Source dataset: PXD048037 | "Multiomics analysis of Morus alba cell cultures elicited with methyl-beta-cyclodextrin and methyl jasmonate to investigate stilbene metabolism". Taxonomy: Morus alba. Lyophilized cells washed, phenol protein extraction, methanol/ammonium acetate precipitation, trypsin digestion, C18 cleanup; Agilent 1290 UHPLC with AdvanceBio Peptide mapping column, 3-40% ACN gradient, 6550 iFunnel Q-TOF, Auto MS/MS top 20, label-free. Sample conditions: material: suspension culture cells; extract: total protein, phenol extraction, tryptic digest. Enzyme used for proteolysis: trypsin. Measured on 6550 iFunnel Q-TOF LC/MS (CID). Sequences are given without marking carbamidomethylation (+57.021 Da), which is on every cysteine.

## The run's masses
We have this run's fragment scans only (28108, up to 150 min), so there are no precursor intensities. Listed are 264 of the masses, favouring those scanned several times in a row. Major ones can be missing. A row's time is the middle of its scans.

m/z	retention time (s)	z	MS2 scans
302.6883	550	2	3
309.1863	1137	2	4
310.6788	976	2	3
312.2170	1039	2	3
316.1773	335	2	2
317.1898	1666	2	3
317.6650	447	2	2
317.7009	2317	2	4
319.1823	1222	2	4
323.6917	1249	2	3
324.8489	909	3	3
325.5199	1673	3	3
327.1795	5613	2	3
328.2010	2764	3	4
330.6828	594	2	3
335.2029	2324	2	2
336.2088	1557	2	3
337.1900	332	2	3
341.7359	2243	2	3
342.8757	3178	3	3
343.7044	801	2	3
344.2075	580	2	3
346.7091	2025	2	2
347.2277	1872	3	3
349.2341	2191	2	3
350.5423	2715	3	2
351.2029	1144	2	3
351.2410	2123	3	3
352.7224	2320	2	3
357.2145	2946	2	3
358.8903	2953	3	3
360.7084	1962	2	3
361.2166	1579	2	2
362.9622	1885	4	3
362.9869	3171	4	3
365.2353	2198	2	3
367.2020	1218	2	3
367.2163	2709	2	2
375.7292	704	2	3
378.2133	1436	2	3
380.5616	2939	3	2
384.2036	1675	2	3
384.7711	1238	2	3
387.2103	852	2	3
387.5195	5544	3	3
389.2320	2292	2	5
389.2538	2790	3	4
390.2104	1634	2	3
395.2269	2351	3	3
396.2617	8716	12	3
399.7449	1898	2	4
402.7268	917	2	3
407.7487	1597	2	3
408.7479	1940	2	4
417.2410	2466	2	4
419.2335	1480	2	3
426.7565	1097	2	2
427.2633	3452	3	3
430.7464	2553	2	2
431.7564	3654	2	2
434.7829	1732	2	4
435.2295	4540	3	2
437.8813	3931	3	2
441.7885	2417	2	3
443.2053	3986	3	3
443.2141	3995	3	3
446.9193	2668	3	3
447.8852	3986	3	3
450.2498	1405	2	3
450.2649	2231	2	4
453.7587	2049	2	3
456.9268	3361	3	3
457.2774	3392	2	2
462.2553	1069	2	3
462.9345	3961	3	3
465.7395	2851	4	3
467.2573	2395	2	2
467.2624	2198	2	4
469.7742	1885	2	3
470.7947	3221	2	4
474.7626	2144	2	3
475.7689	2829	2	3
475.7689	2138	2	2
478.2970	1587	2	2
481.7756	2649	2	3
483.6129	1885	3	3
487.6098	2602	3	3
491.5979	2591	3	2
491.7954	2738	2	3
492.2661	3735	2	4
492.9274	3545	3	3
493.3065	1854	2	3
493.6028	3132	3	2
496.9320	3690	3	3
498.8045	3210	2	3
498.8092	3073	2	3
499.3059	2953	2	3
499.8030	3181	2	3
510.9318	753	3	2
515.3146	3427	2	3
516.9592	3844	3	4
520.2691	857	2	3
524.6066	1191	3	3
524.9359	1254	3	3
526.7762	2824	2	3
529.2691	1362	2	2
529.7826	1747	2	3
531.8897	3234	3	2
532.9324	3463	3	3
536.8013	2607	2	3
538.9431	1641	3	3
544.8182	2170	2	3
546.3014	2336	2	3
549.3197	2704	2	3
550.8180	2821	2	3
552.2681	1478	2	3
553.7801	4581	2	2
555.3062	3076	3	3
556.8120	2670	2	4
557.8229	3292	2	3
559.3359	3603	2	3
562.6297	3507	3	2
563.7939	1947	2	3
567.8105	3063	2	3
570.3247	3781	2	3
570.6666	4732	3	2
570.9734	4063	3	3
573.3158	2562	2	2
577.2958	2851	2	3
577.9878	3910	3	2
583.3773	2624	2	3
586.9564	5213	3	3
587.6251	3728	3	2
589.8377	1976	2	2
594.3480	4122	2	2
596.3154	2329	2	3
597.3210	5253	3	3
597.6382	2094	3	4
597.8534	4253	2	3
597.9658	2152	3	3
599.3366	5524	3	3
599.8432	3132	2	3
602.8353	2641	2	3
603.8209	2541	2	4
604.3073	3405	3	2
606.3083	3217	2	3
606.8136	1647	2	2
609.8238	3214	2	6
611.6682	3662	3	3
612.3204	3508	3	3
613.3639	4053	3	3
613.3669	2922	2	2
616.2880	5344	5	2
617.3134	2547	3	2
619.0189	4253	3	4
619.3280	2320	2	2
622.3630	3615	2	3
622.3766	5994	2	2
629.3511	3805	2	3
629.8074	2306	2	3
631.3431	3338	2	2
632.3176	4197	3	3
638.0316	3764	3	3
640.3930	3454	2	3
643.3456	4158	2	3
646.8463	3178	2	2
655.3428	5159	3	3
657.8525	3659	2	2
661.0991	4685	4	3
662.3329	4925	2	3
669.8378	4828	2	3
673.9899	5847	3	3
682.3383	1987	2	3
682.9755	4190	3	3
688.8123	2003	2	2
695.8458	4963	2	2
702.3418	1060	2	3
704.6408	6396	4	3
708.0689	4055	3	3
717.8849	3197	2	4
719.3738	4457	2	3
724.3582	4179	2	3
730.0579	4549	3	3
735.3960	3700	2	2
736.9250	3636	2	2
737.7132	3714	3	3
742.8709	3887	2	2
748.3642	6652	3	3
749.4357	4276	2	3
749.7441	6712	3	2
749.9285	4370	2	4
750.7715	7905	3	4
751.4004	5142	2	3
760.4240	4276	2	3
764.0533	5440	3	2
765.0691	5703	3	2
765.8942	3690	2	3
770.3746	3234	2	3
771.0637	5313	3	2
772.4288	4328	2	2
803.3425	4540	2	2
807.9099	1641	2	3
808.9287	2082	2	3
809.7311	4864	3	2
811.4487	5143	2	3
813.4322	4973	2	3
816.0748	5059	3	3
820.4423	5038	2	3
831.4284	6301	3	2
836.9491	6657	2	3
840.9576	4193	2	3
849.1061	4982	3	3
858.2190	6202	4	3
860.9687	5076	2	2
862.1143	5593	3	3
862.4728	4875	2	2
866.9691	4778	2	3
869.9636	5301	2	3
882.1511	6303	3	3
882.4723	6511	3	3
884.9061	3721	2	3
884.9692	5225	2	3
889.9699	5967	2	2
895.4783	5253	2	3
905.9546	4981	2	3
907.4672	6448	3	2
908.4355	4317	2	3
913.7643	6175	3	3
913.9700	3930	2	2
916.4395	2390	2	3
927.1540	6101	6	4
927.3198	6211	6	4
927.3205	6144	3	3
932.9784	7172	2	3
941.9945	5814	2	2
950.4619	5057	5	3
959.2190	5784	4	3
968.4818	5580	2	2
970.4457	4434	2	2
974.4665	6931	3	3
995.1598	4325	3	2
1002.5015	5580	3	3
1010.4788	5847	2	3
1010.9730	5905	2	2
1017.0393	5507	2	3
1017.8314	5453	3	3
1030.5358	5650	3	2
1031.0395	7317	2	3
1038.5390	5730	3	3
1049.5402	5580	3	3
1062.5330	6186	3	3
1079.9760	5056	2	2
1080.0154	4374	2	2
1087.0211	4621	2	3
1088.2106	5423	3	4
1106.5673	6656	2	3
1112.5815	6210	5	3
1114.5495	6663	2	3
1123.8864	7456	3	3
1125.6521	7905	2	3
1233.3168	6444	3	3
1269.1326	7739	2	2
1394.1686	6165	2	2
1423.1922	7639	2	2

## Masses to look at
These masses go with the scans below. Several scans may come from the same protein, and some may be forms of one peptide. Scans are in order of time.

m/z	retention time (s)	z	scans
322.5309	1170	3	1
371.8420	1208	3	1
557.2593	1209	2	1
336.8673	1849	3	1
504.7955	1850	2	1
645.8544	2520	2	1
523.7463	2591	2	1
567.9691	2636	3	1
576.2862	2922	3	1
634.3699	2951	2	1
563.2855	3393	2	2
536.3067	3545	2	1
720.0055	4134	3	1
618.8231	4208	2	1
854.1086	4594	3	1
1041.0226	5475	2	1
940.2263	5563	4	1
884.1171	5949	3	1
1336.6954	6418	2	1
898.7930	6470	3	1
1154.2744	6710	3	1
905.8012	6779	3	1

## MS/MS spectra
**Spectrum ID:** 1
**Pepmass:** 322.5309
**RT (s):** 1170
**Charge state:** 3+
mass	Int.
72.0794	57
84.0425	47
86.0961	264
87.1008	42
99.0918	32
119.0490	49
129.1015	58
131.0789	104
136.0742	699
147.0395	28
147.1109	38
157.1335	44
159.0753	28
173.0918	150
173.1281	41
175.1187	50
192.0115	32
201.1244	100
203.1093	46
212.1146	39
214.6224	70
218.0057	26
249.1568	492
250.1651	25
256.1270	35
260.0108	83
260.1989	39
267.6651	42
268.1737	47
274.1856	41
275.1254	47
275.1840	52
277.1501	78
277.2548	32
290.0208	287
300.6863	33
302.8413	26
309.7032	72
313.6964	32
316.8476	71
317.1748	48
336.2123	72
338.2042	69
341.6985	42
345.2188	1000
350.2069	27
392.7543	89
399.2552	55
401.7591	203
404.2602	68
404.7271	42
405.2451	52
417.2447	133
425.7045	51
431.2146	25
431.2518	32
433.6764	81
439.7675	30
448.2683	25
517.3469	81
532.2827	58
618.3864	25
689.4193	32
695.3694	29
Possible identities:
- YIATITKR 99%
Source protein: NAD(P)H dehydrogenase (quinone) (L484_002936, W9SHP8, Morus notabilis)
Fragment annotation: y1 = 175.1187 | y3 = 404.2602 | y4 = 517.3469 | y5 = 618.3864 | y5²⁺ = 309.7032 | y6 = 689.4193 | y6²⁺ = 345.2188 | y7²⁺ = 401.7591 | y7³⁺ = 268.1737 | b2 = 277.1501 | y6-H2O²⁺ = 336.2123 | y7-H2O²⁺ = 392.7543 | a2 = 249.1568 | AT internal = 173.0918 | imm. L/I = 86.0961 | imm. Y = 136.0742 | imm. L/I isotope = 87.1008

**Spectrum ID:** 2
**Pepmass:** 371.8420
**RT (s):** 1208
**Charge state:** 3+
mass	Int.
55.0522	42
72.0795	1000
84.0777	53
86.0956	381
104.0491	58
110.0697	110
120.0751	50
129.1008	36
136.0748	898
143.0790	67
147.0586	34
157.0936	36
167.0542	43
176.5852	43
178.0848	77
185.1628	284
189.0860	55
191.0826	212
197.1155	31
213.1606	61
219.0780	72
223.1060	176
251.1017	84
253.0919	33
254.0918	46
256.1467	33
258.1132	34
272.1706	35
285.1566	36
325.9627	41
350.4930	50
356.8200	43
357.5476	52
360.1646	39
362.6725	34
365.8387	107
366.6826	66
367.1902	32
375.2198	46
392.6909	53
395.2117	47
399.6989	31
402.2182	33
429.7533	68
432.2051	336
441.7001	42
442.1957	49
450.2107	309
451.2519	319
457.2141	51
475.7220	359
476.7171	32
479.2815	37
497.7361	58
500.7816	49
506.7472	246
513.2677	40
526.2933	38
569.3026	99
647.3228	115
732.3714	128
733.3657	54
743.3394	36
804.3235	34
Possible identities:
- YSMYGHVEK 90%
Source protein: NAD(P)H dehydrogenase (quinone) (L484_002936, W9SHP8, Morus notabilis)
Fragment annotation: y3 = 375.2198 | y5 = 569.3026 | y5²⁺ = 285.1566 | y6 = 732.3714 | y6²⁺ = 366.6826 | y7²⁺ = 432.2051 | y8²⁺ = 475.7220 | b2 = 251.1017 | y1-H2O = 129.1008 | a2 = 223.1060 | prec-H2O³⁺ = 365.8387 | SM-CO internal = 191.0826 | SM internal = 219.0780 | YGHV internal = 457.2141 | imm. V = 72.0795 | imm. H = 110.0697 | imm. Y = 136.0748

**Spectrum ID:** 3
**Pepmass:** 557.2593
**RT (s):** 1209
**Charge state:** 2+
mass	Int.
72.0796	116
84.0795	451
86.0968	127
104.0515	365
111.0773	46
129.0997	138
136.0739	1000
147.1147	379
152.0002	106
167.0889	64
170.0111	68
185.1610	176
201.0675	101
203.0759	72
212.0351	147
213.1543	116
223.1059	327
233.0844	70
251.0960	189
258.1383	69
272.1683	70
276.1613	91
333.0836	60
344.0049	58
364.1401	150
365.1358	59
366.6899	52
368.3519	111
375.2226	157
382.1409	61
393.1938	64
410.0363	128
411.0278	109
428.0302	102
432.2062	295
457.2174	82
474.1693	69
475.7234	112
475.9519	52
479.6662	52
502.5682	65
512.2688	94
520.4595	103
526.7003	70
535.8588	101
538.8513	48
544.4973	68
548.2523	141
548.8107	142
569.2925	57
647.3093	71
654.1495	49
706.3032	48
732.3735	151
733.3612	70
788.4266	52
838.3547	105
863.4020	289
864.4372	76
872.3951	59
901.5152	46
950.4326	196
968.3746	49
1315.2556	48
The same neutral mass as scan 2, at another charge and at about the same time. Shared peaks include that scan's y3, y6, y6²⁺, y7²⁺ and y8²⁺.
Possible identities:
- YSMYGHVEK 99%
Source protein: NAD(P)H dehydrogenase (quinone) (L484_002936, W9SHP8, Morus notabilis)
Fragment annotation: y1 = 147.1147 | y3 = 375.2226 | y6 = 732.3735 | y6²⁺ = 366.6899 | y7 = 863.4020 | y7²⁺ = 432.2062 | y8 = 950.4326 | y8²⁺ = 475.7234 | b3 = 382.1409 | b7 = 838.3547 | a2 = 223.1059 | prec-H2O²⁺ = 548.2523 | YGHV internal = 457.2174 | imm. V = 72.0796 | imm. K-NH3 = 84.0795 | imm. M = 104.0515 | imm. Y = 136.0739

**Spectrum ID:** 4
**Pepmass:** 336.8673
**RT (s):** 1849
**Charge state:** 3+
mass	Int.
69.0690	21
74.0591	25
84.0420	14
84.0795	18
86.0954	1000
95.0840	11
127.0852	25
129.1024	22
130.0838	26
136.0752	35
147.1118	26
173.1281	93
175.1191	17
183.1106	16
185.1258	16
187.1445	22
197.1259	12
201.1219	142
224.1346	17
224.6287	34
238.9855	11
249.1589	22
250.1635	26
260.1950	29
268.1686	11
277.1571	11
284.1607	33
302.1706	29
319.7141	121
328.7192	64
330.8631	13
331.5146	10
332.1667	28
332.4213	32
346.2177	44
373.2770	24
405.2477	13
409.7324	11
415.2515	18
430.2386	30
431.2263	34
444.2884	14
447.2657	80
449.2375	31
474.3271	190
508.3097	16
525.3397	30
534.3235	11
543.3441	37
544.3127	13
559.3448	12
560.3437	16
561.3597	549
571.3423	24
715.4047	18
Against scan 1, the neutral mass is about 43.01 Da heavier. Recurring here: scan 1's b2 and y1. Moved by the same mass: scan 1's y3 to 447.2657, y4 to 560.3437.
Possible identities:
- YIATITK[Carbamyl]R 65%
Source protein: NAD(P)H dehydrogenase (quinone) (L484_002936, W9SHP8, Morus notabilis), if the peptide is right
Fragment annotation: y1 = 175.1191 | y2 = 346.2177 | y3 = 447.2657 | y3²⁺ = 224.1346 | y4 = 560.3437 | b2 = 277.1571 | b4 = 449.2375 | y3-NH3 = 430.2386 | y6-NH3 = 715.4047 | b4-H2O = 431.2263 | b5-H2O = 544.3127 | a2 = 249.1589 | prec-H2O³⁺ = 330.8631 | IA internal = 185.1258 | imm. T = 74.0591 | imm. L/I = 86.0954 | imm. Y = 136.0752

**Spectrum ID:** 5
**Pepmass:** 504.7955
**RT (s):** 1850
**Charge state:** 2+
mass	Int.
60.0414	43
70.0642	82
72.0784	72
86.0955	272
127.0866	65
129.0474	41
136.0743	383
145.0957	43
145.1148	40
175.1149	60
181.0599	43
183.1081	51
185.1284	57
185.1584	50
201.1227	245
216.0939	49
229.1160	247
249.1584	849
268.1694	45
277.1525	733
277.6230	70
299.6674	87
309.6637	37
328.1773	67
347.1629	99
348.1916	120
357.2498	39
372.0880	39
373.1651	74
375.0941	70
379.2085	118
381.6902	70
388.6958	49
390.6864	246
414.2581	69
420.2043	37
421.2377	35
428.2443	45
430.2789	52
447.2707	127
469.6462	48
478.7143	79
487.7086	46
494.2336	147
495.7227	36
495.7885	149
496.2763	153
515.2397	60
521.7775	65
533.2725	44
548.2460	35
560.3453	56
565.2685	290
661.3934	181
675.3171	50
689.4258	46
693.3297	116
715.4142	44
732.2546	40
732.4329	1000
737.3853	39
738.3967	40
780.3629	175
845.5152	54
Compared with scan 1, this peptide measures about 43.01 Da heavier. Shared peaks include scan 1's b2 and y1. Moved by the same mass: that scan's y3 to 447.2707, y4 to 560.3453, y5 to 661.3934, y6 to 732.4329.
Possible identities:
- YIATITK[Carbamyl]R 90%
Source protein: NAD(P)H dehydrogenase (quinone) (L484_002936, W9SHP8, Morus notabilis)
Fragment annotation: y1 = 175.1149 | y3 = 447.2707 | y4 = 560.3453 | y5 = 661.3934 | y6 = 732.4329 | y7 = 845.5152 | b2 = 277.1525 | b3 = 348.1916 | y6-NH3 = 715.4142 | y7-H2O²⁺ = 414.2581 | a2 = 249.1584 | prec-H2O²⁺ = 495.7885 | prec-NH3²⁺ = 496.2763 | IA internal = 185.1284 | imm. L/I = 86.0955 | imm. Y = 136.0743

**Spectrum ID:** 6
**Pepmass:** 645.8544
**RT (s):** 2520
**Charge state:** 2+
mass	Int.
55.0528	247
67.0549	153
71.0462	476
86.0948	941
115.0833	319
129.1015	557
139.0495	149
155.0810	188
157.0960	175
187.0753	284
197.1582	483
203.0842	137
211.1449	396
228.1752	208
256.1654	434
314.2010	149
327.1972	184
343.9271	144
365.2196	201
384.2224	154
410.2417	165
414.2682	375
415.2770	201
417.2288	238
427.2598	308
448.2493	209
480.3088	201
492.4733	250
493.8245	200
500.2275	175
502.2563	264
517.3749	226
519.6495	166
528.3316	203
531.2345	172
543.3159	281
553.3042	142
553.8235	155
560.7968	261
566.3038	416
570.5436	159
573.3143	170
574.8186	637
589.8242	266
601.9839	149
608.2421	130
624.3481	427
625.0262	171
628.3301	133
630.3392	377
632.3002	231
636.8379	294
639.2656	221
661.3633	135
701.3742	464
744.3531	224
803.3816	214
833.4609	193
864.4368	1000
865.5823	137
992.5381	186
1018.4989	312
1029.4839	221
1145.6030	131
Possible identities:
- AAIK[Carbamyl]YASEGPLK 90%
Source protein: Glyceraldehyde-3-phosphate dehydrogenase (L484_023933, W9R0D7, Morus notabilis)
Fragment annotation: y4 = 414.2682 | y5 = 543.3159 | y6 = 630.3392 | y7 = 701.3742 | y8 = 864.4368 | y10²⁺ = 574.8186 | b3 = 256.1654 | b4 = 427.2598 | b6 = 661.3633 | y1-H2O = 129.1015 | y9-NH3 = 1018.4989 | y10-NH3²⁺ = 566.3038 | b4-NH3 = 410.2417 | b5-NH3 = 573.3143 | prec-H2O²⁺ = 636.8379 | IK[Carbamyl]Y internal = 448.2493 | imm. L/I = 86.0948

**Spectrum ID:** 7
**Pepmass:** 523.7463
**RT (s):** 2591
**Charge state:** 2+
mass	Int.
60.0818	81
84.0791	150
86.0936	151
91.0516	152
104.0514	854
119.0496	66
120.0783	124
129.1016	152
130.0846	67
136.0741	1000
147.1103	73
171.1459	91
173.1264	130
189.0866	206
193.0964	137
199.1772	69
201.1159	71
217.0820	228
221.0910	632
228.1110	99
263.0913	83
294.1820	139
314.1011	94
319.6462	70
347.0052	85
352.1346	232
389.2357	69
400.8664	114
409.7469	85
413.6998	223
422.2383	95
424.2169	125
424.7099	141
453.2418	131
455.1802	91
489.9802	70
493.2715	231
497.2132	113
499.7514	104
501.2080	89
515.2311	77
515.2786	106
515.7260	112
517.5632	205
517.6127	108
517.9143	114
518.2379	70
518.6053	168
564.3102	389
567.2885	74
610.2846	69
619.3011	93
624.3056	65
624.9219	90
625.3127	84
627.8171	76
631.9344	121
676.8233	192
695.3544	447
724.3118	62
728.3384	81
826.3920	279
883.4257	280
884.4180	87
Possible identities:
- YGMMAAQFK 99%
Source protein: NAD(P)H dehydrogenase (quinone) (L484_002936, W9SHP8, Morus notabilis)
Fragment annotation: y1 = 147.1103 | y2 = 294.1820 | y3 = 422.2383 | y4 = 493.2715 | y5 = 564.3102 | y6 = 695.3544 | y7 = 826.3920 | y7²⁺ = 413.6998 | y8 = 883.4257 | b2 = 221.0910 | b3 = 352.1346 | y1-H2O = 129.1016 | y1-NH3 = 130.0846 | a2 = 193.0964 | prec-NH3²⁺ = 515.2311 | imm. K-NH3 = 84.0791 | imm. M = 104.0514 | imm. F = 120.0783 | imm. Y = 136.0741

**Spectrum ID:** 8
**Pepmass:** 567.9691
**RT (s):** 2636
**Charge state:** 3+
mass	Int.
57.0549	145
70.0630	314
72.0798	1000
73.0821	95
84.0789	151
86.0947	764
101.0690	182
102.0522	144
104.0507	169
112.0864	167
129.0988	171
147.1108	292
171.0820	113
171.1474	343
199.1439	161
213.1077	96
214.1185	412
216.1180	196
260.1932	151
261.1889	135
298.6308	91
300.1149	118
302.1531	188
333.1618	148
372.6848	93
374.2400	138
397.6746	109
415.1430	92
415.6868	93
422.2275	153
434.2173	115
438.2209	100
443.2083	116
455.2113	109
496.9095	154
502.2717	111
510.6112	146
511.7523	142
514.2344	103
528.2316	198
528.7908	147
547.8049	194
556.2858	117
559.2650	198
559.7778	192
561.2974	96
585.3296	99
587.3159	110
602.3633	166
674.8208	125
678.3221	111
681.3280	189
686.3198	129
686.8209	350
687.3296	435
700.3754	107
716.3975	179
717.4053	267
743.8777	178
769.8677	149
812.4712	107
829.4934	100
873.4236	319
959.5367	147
Possible identities:
- VVDESTLEINGK[Carbamyl]QVK 90%
Source protein: Glyceraldehyde-3-phosphate dehydrogenase (L484_023933, W9R0D7, Morus notabilis)
Fragment annotation: y1 = 147.1108 | y3 = 374.2400 | y5 = 602.3633 | y6 = 716.3975 | y7 = 829.4934 | b2 = 199.1439 | b4 = 443.2083 | b8 = 873.4236 | y5-NH3 = 585.3296 | y7-NH3 = 812.4712 | y13-NH3²⁺ = 743.8777 | a2 = 171.1474 | imm. V = 72.0798 | imm. L/I = 86.0947 | imm. V isotope = 73.0821

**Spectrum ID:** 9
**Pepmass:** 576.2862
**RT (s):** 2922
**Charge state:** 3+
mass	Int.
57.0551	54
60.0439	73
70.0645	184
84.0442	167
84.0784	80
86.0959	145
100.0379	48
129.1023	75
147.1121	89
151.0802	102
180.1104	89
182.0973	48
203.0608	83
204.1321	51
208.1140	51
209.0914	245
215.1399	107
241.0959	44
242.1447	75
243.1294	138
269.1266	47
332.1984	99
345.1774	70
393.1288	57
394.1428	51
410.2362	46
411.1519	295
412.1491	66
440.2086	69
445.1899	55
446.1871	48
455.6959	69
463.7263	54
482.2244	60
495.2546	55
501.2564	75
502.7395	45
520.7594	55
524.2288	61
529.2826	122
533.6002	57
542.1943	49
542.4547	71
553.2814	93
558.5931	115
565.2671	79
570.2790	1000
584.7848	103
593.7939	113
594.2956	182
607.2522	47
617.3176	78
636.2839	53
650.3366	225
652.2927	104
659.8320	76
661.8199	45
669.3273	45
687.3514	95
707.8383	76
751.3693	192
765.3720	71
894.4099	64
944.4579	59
Possible identities:
- QPSDLELEQAFHQGK 99%
Source protein: NAD(P)H dehydrogenase (quinone) (L484_002936, W9SHP8, Morus notabilis)
Fragment annotation: y1 = 147.1121 | y2 = 204.1321 | y3 = 332.1984 | y6 = 687.3514 | y8 = 944.4579 | y9²⁺ = 529.2826 | y10²⁺ = 593.7939 | y11²⁺ = 650.3366 | y12²⁺ = 707.8383 | y13²⁺ = 751.3693 | y14³⁺ = 533.6002 | y1-H2O = 129.1023 | y8-H2O²⁺ = 463.7263 | y9-NH3²⁺ = 520.7594 | y10-H2O²⁺ = 584.7848 | b2-NH3 = 209.0914 | b4-NH3 = 411.1519 | b5-NH3 = 524.2288 | b6-H2O = 652.2927 | b7-H2O = 765.3720 | b8-H2O = 894.4099 | prec-H2O³⁺ = 570.2790 | SDLE internal = 445.1899 | imm. S = 60.0439 | imm. P = 70.0645 | imm. E-H2O = 84.0442 | imm. L/I = 86.0959

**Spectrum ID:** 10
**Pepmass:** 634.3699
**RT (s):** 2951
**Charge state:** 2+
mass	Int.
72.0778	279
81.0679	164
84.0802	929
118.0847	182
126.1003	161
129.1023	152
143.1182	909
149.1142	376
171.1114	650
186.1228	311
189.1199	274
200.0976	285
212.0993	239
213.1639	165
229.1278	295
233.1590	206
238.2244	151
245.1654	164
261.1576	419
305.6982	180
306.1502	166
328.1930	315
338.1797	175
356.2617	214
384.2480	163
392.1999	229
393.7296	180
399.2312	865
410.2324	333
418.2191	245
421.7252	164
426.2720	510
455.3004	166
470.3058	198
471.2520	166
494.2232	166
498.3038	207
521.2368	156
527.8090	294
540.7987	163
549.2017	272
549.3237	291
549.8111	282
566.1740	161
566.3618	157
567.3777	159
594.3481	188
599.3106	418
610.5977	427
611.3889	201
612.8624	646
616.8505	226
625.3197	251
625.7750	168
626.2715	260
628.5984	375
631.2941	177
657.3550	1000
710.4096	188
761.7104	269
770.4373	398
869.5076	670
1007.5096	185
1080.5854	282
Possible identities:
- AVGK[Carbamyl]VLPELNGK 40%
Source protein: Glyceraldehyde-3-phosphate dehydrogenase (L484_023933, W9R0D7, Morus notabilis), if the peptide is right
Fragment annotation: y6 = 657.3550 | y7 = 770.4373 | y8 = 869.5076 | y10²⁺ = 549.3237 | b2 = 171.1114 | b4 = 399.2312 | b5 = 498.3038 | b6 = 611.3889 | y1-H2O = 129.1023 | y2-H2O = 186.1228 | y10-NH3 = 1080.5854 | y10-NH3²⁺ = 540.7987 | b8-H2O²⁺ = 410.2324 | a2 = 143.1182 | a5 = 470.3058 | imm. V = 72.0778 | imm. K-NH3 = 84.0802

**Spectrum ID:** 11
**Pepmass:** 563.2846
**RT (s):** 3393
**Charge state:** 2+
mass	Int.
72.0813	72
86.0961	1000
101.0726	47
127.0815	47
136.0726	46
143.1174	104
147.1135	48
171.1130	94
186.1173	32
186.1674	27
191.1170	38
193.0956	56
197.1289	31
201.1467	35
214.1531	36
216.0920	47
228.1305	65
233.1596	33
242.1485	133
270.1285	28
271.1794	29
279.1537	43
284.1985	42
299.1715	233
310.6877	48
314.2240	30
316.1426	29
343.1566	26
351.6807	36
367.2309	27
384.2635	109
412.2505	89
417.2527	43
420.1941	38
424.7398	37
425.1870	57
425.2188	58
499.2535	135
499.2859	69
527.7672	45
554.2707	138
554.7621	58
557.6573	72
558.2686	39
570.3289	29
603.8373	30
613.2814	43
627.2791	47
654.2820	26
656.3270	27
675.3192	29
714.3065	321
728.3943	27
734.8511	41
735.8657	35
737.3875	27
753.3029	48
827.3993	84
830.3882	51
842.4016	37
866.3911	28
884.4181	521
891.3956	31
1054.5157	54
Possible identities:
- AGIGLSDSFMK 99%
Source protein: Glyceraldehyde-3-phosphate dehydrogenase (L484_023933, W9R0D7, Morus notabilis)
Fragment annotation: y1 = 147.1135 | y3 = 425.2188 | y5 = 627.2791 | y6 = 714.3065 | y7 = 827.3993 | y8 = 884.4181 | y9²⁺ = 499.2535 | y10 = 1054.5157 | y10²⁺ = 527.7672 | b3 = 242.1485 | b4 = 299.1715 | b5 = 412.2505 | b6 = 499.2859 | y8-H2O = 866.3911 | b9-H2O = 830.3882 | a2 = 101.0726 | a3 = 214.1531 | prec-H2O²⁺ = 554.2707 | prec-NH3²⁺ = 554.7621 | GI-CO internal = 143.1174 | GI internal = 171.1130 | IGL internal = 284.1985 | imm. L/I = 86.0961

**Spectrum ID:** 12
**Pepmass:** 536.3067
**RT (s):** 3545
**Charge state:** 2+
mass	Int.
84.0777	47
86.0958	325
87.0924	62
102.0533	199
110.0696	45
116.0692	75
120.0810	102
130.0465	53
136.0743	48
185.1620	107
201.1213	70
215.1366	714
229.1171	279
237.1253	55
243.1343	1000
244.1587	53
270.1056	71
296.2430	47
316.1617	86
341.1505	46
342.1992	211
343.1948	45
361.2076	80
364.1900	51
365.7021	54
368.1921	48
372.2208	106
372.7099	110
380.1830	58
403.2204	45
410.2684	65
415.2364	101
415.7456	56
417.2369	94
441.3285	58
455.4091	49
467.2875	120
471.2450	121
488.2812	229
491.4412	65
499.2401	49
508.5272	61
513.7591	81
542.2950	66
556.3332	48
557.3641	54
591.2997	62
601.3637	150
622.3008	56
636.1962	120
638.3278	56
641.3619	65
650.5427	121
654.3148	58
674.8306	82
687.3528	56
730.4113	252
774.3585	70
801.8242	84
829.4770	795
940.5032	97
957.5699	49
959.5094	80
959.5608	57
Possible identities:
- LEVELAELR 95%
Source protein: Acyl-CoA-binding domain-containing protein (L484_002545, W9S9Z2, Morus notabilis)
Fragment annotation: y4 = 488.2812 | y5 = 601.3637 | y6 = 730.4113 | y6²⁺ = 365.7021 | y7 = 829.4770 | y7²⁺ = 415.2364 | b2 = 243.1343 | b3 = 342.1992 | b4 = 471.2450 | y8-H2O = 940.5032 | a2 = 215.1366 | EV-CO internal = 201.1213 | EV internal = 229.1171 | imm. L/I = 86.0958 | imm. E = 102.0533

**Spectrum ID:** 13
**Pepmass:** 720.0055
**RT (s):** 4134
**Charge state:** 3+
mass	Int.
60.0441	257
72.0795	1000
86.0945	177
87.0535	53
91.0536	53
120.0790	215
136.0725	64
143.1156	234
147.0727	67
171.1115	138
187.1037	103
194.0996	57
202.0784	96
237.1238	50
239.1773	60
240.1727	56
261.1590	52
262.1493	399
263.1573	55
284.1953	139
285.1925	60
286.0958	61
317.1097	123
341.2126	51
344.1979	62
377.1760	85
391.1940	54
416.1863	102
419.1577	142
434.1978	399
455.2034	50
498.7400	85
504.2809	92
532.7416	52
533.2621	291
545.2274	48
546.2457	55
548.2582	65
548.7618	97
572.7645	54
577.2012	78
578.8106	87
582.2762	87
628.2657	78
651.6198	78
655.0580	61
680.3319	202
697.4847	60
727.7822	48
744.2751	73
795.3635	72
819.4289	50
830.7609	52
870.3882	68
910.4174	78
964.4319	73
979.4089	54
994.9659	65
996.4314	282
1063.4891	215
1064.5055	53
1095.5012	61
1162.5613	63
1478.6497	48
Possible identities:
- GILGYTDEDVVSNDFVGDSR 99%
Source protein: Glyceraldehyde-3-phosphate dehydrogenase (L484_023933, W9R0D7, Morus notabilis)
Fragment annotation: y2 = 262.1493 | y3 = 377.1760 | y4 = 434.1978 | y5 = 533.2621 | y6 = 680.3319 | y7 = 795.3635 | y8²⁺ = 455.2034 | y9 = 996.4314 | y10 = 1095.5012 | y10²⁺ = 548.2582 | b2 = 171.1115 | b3 = 284.1953 | b4 = 341.2126 | b5 = 504.2809 | b9 = 964.4319 | b10 = 1063.4891 | b11 = 1162.5613 | b14 = 1478.6497 | y4-H2O = 416.1863 | y9-NH3 = 979.4089 | a2 = 143.1156 | SND internal = 317.1097 | imm. S = 60.0441 | imm. V = 72.0795 | imm. L/I = 86.0945 | imm. N = 87.0535 | imm. F = 120.0790 | imm. Y = 136.0725

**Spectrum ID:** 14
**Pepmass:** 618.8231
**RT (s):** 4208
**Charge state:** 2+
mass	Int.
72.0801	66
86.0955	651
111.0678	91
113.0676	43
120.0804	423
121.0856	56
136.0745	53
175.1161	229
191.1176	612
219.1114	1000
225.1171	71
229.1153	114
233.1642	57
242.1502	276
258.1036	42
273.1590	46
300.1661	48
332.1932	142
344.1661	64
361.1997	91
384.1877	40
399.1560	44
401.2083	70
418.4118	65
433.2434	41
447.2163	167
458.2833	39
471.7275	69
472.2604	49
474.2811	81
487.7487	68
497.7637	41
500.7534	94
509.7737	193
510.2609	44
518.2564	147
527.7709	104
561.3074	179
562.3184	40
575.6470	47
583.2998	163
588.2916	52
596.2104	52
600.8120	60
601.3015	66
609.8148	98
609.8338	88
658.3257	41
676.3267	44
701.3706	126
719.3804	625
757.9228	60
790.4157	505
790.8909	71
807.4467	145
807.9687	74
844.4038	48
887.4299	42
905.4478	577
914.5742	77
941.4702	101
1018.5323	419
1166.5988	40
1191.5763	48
Possible identities:
- AFLDATGSLWR 99%
Source protein: NAD(P)H dehydrogenase (quinone) (L484_002936, W9SHP8, Morus notabilis)
Fragment annotation: y1 = 175.1161 | y2 = 361.1997 | y3 = 474.2811 | y4 = 561.3074 | y6 = 719.3804 | y7 = 790.4157 | y8 = 905.4478 | y9 = 1018.5323 | y9²⁺ = 509.7737 | y10²⁺ = 583.2998 | b2 = 219.1114 | b3 = 332.1932 | b4 = 447.2163 | b5 = 518.2564 | b7 = 676.3267 | y2-NH3 = 344.1661 | y6-H2O = 701.3706 | y8-H2O = 887.4299 | y9-H2O²⁺ = 500.7534 | b6-H2O = 601.3015 | b7-H2O = 658.3257 | a2 = 191.1176 | prec-H2O²⁺ = 609.8148 | LD internal = 229.1153 | LW internal = 300.1661 | imm. L/I = 86.0955 | imm. F = 120.0804 | imm. F isotope = 121.0856

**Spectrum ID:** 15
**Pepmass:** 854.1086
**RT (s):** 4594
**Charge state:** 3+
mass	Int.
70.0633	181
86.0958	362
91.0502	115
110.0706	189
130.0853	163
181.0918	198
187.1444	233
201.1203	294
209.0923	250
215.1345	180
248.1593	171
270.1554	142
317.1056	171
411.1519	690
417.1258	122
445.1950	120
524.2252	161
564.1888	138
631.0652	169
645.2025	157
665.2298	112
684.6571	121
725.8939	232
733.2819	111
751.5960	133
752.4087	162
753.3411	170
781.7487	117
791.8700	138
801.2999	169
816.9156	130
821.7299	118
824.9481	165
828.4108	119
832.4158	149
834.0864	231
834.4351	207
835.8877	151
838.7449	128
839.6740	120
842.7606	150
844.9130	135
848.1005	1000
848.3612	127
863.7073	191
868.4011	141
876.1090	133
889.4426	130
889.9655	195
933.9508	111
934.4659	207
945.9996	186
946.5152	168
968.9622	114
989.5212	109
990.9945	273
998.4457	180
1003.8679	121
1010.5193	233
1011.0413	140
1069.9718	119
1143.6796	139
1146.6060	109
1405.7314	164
Possible identities:
- QPSDLELEQAFHQGK[Carbamyl]YIATITK 20%
- QPSDLELEQAFHQGKYIATITK[Carbamyl] 15%
Source protein: NAD(P)H dehydrogenase (quinone) (L484_002936, W9SHP8, Morus notabilis), if the peptide is right
Fragment annotation (first sequence): y2 = 248.1593 | y14²⁺ = 824.9481 | y16²⁺ = 945.9996 | y17²⁺ = 1010.5193 | y1-NH3 = 130.0853 | y13-NH3²⁺ = 752.4087 | b2-NH3 = 209.0923 | b4-NH3 = 411.1519 | b5-NH3 = 524.2252 | b13-H2O²⁺ = 753.3411 | prec-H2O³⁺ = 848.1005 | SDLE internal = 445.1950 | imm. P = 70.0633 | imm. L/I = 86.0958 | imm. H = 110.0706

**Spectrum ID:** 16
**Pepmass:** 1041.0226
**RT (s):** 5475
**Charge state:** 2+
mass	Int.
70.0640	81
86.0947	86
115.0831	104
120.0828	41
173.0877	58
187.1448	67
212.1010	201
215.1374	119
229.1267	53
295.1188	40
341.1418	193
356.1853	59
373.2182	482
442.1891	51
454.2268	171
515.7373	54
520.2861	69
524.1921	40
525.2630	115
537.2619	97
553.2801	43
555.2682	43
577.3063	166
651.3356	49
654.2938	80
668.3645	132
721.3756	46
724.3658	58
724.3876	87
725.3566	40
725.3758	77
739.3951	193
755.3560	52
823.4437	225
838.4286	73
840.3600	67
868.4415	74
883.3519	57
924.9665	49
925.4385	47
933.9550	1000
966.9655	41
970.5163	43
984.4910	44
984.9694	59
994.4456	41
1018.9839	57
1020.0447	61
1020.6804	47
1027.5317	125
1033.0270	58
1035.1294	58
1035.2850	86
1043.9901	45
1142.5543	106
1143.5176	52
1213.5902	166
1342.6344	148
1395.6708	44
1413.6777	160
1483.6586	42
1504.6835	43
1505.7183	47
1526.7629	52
Possible identities:
- ITPNELAEADGFVFGFPTR 99%
Source protein: NAD(P)H dehydrogenase (quinone) (L484_002936, W9SHP8, Morus notabilis)
Fragment annotation: y3 = 373.2182 | y4 = 520.2861 | y5 = 577.3063 | y6 = 724.3876 | y7 = 823.4437 | y8 = 970.5163 | y9 = 1027.5317 | y10 = 1142.5543 | y11 = 1213.5902 | y12 = 1342.6344 | y13 = 1413.6777 | y14 = 1526.7629 | y17²⁺ = 933.9550 | y18²⁺ = 984.4910 | b2 = 215.1374 | b5 = 555.2682 | b6 = 668.3645 | b7 = 739.3951 | b8 = 868.4415 | y13-H2O = 1395.6708 | y17-H2O²⁺ = 924.9665 | y17-NH3²⁺ = 925.4385 | b5-H2O = 537.2619 | b6-NH3 = 651.3356 | b7-H2O = 721.3756 | a2 = 187.1448 | PN internal = 212.1010 | PNE internal = 341.1418 | TPNE internal = 442.1891 | PNEL internal = 454.2268 | PNELA internal = 525.2630 | imm. P = 70.0640 | imm. L/I = 86.0947 | imm. F = 120.0828

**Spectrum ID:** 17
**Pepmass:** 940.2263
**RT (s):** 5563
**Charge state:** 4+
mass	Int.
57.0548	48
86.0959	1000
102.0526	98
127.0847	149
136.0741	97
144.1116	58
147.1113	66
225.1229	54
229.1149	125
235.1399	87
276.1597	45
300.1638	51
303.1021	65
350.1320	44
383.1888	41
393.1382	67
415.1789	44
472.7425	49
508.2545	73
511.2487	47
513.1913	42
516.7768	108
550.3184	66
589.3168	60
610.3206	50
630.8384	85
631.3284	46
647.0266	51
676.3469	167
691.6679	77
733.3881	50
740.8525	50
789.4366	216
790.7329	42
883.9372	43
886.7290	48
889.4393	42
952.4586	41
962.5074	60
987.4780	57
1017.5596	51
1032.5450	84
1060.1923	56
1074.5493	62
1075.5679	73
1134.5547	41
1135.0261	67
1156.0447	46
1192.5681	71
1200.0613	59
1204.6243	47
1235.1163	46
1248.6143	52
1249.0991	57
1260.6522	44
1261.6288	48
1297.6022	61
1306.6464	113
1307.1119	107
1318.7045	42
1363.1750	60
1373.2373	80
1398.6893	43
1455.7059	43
Possible identities: none found

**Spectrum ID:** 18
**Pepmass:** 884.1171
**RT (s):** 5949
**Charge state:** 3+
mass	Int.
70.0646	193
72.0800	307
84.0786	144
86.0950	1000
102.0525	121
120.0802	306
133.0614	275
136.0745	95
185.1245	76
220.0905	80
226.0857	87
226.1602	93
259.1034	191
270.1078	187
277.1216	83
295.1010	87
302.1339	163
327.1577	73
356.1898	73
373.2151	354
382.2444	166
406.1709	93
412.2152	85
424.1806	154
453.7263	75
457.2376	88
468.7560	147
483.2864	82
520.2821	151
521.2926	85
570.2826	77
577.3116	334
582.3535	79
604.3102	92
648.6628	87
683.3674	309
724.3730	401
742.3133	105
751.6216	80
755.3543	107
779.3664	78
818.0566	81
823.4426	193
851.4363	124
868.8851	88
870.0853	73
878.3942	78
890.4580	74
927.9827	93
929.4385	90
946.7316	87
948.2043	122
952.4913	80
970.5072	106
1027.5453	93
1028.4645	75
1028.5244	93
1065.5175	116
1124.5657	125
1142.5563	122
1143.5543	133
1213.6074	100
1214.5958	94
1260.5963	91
Against scan 16, the neutral mass is about 569.30 Da heavier. The peaks in common include that scan's y4, y5, y6, y7, y8, y9, y10 and y11. Shifted by that mass: that scan's b5 to 1124.5657 (b10 here).
Possible identities:
- SDVPK[Carbamyl]ITPNELAEADGFVFGFPTR 90%
Source protein: NAD(P)H dehydrogenase (quinone) (L484_002936, W9SHP8, Morus notabilis)
Fragment annotation: y3 = 373.2151 | y4 = 520.2821 | y5 = 577.3116 | y6 = 724.3730 | y7 = 823.4426 | y8 = 970.5072 | y9 = 1027.5453 | y10 = 1142.5563 | y11 = 1213.6074 | b3 = 302.1339 | b5 = 570.2826 | b6 = 683.3674 | b10 = 1124.5657 | y3-NH3 = 356.1898 | y8-H2O = 952.4913 | y14-NH3²⁺ = 755.3543 | b19-H2O²⁺ = 1028.5244 | PK[Carbamyl]I internal = 382.2444 | PK[Carbamyl]IT internal = 483.2864 | imm. P = 70.0646 | imm. V = 72.0800 | imm. L/I = 86.0950 | imm. F = 120.0802 | y10 isotope = 1143.5543

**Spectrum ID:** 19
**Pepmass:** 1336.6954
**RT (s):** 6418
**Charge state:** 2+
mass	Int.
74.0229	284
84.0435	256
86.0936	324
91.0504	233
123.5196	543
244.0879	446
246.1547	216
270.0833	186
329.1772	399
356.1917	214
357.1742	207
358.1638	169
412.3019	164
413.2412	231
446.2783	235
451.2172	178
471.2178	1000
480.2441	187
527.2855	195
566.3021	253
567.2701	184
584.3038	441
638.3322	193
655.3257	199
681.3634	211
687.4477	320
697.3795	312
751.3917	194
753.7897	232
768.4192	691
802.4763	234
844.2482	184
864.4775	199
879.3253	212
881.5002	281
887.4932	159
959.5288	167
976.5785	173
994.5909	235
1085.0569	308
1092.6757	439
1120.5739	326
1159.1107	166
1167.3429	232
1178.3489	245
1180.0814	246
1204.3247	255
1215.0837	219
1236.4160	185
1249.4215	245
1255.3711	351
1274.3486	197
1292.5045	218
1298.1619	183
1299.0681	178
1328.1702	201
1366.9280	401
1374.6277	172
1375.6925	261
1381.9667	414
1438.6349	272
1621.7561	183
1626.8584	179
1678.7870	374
Possible identities:
- NLQDIIAILGMDELSEDDKLTVAR 99%
Source protein: ATP synthase subunit beta (L484_025862, W9R2H6, Morus notabilis)
Fragment annotation: y2 = 246.1547 | y4 = 446.2783 | y6 = 687.4477 | y7 = 802.4763 | y12 = 1375.6925 | y14 = 1621.7561 | y15 = 1678.7870 | y21²⁺ = 1159.1107 | b3 = 356.1917 | b4 = 471.2178 | b5 = 584.3038 | b6 = 697.3795 | b7 = 768.4192 | b8 = 881.5002 | b9 = 994.5909 | b15 = 1626.8584 | b5-H2O = 566.3021 | b5-NH3 = 567.2701 | b7-NH3 = 751.3917 | b8-NH3 = 864.4775 | b9-H2O = 976.5785 | prec-NH3²⁺ = 1328.1702 | LQD internal = 357.1742 | imm. E-H2O = 84.0435 | imm. L/I = 86.0936

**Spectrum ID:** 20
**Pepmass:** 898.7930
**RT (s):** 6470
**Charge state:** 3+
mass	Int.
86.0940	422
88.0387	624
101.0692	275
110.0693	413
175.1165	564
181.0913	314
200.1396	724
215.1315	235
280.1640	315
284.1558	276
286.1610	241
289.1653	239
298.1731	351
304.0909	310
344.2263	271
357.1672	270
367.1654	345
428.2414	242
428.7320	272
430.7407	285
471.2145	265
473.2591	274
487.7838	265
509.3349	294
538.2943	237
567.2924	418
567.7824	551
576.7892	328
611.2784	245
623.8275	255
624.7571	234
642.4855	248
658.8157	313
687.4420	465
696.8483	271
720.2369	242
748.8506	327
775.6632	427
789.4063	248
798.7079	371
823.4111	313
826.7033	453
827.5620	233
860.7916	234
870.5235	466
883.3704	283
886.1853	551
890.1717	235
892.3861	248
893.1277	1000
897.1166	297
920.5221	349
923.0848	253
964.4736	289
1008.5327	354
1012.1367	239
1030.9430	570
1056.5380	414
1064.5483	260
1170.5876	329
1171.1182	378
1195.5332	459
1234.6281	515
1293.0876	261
Possible identities:
- NLQDIIAILGMDELSEDDKLTVAR, carrying a sodium ion in place of a proton (+21.982 Da) at an undetermined site 40%
Source protein: ATP synthase subunit beta (L484_025862, W9R2H6, Morus notabilis), if the peptide is right
Fragment annotation: y1 = 175.1165 | y6 = 687.4420 | y6²⁺ = 344.2263 | y10²⁺ = 567.2924 | y11²⁺ = 623.8275 | b4 = 471.2145 | a2 = 200.1396 | imm. L/I = 86.0940 | imm. D = 88.0387 | imm. Q = 101.0692

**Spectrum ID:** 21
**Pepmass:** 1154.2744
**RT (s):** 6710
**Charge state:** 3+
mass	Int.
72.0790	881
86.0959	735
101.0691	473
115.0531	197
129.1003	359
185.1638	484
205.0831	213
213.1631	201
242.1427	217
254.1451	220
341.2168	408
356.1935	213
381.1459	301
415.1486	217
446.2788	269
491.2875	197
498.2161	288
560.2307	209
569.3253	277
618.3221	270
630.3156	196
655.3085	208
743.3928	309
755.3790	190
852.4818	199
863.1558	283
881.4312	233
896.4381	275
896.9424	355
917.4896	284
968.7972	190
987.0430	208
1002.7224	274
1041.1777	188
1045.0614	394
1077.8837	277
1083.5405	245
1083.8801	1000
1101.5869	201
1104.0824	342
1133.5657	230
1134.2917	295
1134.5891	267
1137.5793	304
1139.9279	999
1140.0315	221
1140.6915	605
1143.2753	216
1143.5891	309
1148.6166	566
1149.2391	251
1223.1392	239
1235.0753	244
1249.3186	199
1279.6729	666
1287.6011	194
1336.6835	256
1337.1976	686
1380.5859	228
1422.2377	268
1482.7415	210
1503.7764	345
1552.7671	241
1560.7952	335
Possible identities:
- VLQNYK[Carbamyl]NLQDIIAILGMDELSEDDKLTVAR 40%
Source protein: ATP synthase subunit beta (L484_025862, W9R2H6, Morus notabilis), if the peptide is right
Fragment annotation: y4 = 446.2788 | y8 = 917.4896 | y10 = 1133.5657 | y16²⁺ = 896.4381 | y19²⁺ = 1045.0614 | y20²⁺ = 1101.5869 | y22²⁺ = 1223.1392 | y23²⁺ = 1279.6729 | y24²⁺ = 1336.6835 | y25²⁺ = 1422.2377 | y26²⁺ = 1503.7764 | y27²⁺ = 1560.7952 | b2 = 213.1631 | b3 = 341.2168 | b5 = 618.3221 | b10²⁺ = 630.3156 | b12²⁺ = 743.3928 | a2 = 185.1638 | prec-NH3³⁺ = 1148.6166 | LQN internal = 356.1935 | imm. V = 72.0790 | imm. L/I = 86.0959 | imm. Q = 101.0691 | y16²⁺ isotope = 896.9424

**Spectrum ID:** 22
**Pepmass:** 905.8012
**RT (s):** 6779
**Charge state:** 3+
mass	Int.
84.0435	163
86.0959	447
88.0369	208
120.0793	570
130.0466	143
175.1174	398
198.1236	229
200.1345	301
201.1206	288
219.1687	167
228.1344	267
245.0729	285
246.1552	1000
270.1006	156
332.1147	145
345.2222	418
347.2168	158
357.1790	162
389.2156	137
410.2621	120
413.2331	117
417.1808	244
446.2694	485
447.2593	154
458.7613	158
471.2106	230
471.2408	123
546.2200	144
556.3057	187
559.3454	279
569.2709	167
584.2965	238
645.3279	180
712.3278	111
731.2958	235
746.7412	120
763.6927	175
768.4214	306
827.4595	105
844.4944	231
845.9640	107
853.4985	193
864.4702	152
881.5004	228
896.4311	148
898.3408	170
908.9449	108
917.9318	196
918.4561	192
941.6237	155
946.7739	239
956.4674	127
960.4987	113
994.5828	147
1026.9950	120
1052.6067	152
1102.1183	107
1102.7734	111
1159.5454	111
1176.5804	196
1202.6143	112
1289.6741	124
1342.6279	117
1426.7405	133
Against scan 19, this peptide measures about 43.01 Da heavier. Shared peaks include that scan's b4, b5, b7, b8, b9, y2 and y4.
Possible identities:
- NLQDIIAILGMDELSEDDK[Carbamyl]LTVAR 90%
Source protein: ATP synthase subunit beta (L484_025862, W9R2H6, Morus notabilis)
Fragment annotation: y1 = 175.1174 | y2 = 246.1552 | y3 = 345.2222 | y4 = 446.2694 | y5 = 559.3454 | y8 = 960.4987 | y10 = 1176.5804 | y11 = 1289.6741 | y11²⁺ = 645.3279 | y16²⁺ = 917.9318 | b2 = 228.1344 | b4 = 471.2106 | b5 = 584.2965 | b7 = 768.4214 | b8 = 881.5004 | b9 = 994.5828 | b13 = 1426.7405 | y7-H2O = 827.4595 | y10-NH3 = 1159.5454 | y16-H2O²⁺ = 908.9449 | b8-NH3 = 864.4702 | a2 = 200.1345 | a5 = 556.3057 | LS internal = 201.1206 | DE internal = 245.0729 | DIIA internal = 413.2331 | imm. E-H2O = 84.0435 | imm. L/I = 86.0959

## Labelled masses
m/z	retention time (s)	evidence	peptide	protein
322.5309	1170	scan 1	YIATITKR	NAD(P)H dehydrogenase (quinone) (W9SHP8)
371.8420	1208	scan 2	YSMYGHVEK	NAD(P)H dehydrogenase (quinone) (W9SHP8)
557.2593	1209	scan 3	YSMYGHVEK	NAD(P)H dehydrogenase (quinone) (W9SHP8)
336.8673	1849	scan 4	YIATITK[Carbamyl]R (uncertain)	NAD(P)H dehydrogenase (quinone) (W9SHP8), if the peptide is right
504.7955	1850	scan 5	YIATITK[Carbamyl]R	NAD(P)H dehydrogenase (quinone) (W9SHP8)
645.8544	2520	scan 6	AAIK[Carbamyl]YASEGPLK	Glyceraldehyde-3-phosphate dehydrogenase (W9R0D7)
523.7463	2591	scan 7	YGMMAAQFK	NAD(P)H dehydrogenase (quinone) (W9SHP8)
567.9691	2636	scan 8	VVDESTLEINGK[Carbamyl]QVK	Glyceraldehyde-3-phosphate dehydrogenase (W9R0D7)
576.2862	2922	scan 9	QPSDLELEQAFHQGK	NAD(P)H dehydrogenase (quinone) (W9SHP8)
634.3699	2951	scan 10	AVGK[Carbamyl]VLPELNGK (only a guess)	Glyceraldehyde-3-phosphate dehydrogenase (W9R0D7), if the peptide is right
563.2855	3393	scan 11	AGIGLSDSFMK	Glyceraldehyde-3-phosphate dehydrogenase (W9R0D7)
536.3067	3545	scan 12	LEVELAELR	Acyl-CoA-binding domain-containing protein (W9S9Z2)
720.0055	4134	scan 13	GILGYTDEDVVSNDFVGDSR	Glyceraldehyde-3-phosphate dehydrogenase (W9R0D7)
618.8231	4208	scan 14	AFLDATGSLWR	NAD(P)H dehydrogenase (quinone) (W9SHP8)
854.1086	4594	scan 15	QPSDLELEQAFHQGK[Carbamyl]YIATITK (only a guess)	NAD(P)H dehydrogenase (quinone) (W9SHP8), if the peptide is right
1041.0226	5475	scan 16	ITPNELAEADGFVFGFPTR	NAD(P)H dehydrogenase (quinone) (W9SHP8)
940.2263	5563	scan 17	no label	-
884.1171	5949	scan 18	SDVPK[Carbamyl]ITPNELAEADGFVFGFPTR	NAD(P)H dehydrogenase (quinone) (W9SHP8)
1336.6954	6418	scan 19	NLQDIIAILGMDELSEDDKLTVAR	ATP synthase subunit beta (W9R2H6)
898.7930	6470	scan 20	NLQDIIAILGMDELSEDDKLTVAR plus a sodium ion in place of a proton (+21.982 Da), site not determined (only a guess)	ATP synthase subunit beta (W9R2H6), if the peptide is right
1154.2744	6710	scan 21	VLQNYK[Carbamyl]NLQDIIAILGMDELSEDDKLTVAR (only a guess)	ATP synthase subunit beta (W9R2H6), if the peptide is right
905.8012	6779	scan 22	NLQDIIAILGMDELSEDDK[Carbamyl]LTVAR	ATP synthase subunit beta (W9R2H6)

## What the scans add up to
- Scans 1, 2, 3, 5, 7, 9, 14, 16 and 18: 7 peptides of NAD(P)H dehydrogenase (quinone) (L484_002936, W9SHP8, Morus notabilis). These scans cover residues 10-18, 58-101 and 176-198 of its 203 residues. Scans 4 and 15 may belong here too.
- Scans 6, 8, 11 and 13: 4 peptides of Glyceraldehyde-3-phosphate dehydrogenase (L484_023933, W9R0D7, Morus notabilis). These scans cover residues 162-176, 361-392 and 400-410 of its 440 residues. Scan 10 may belong here too.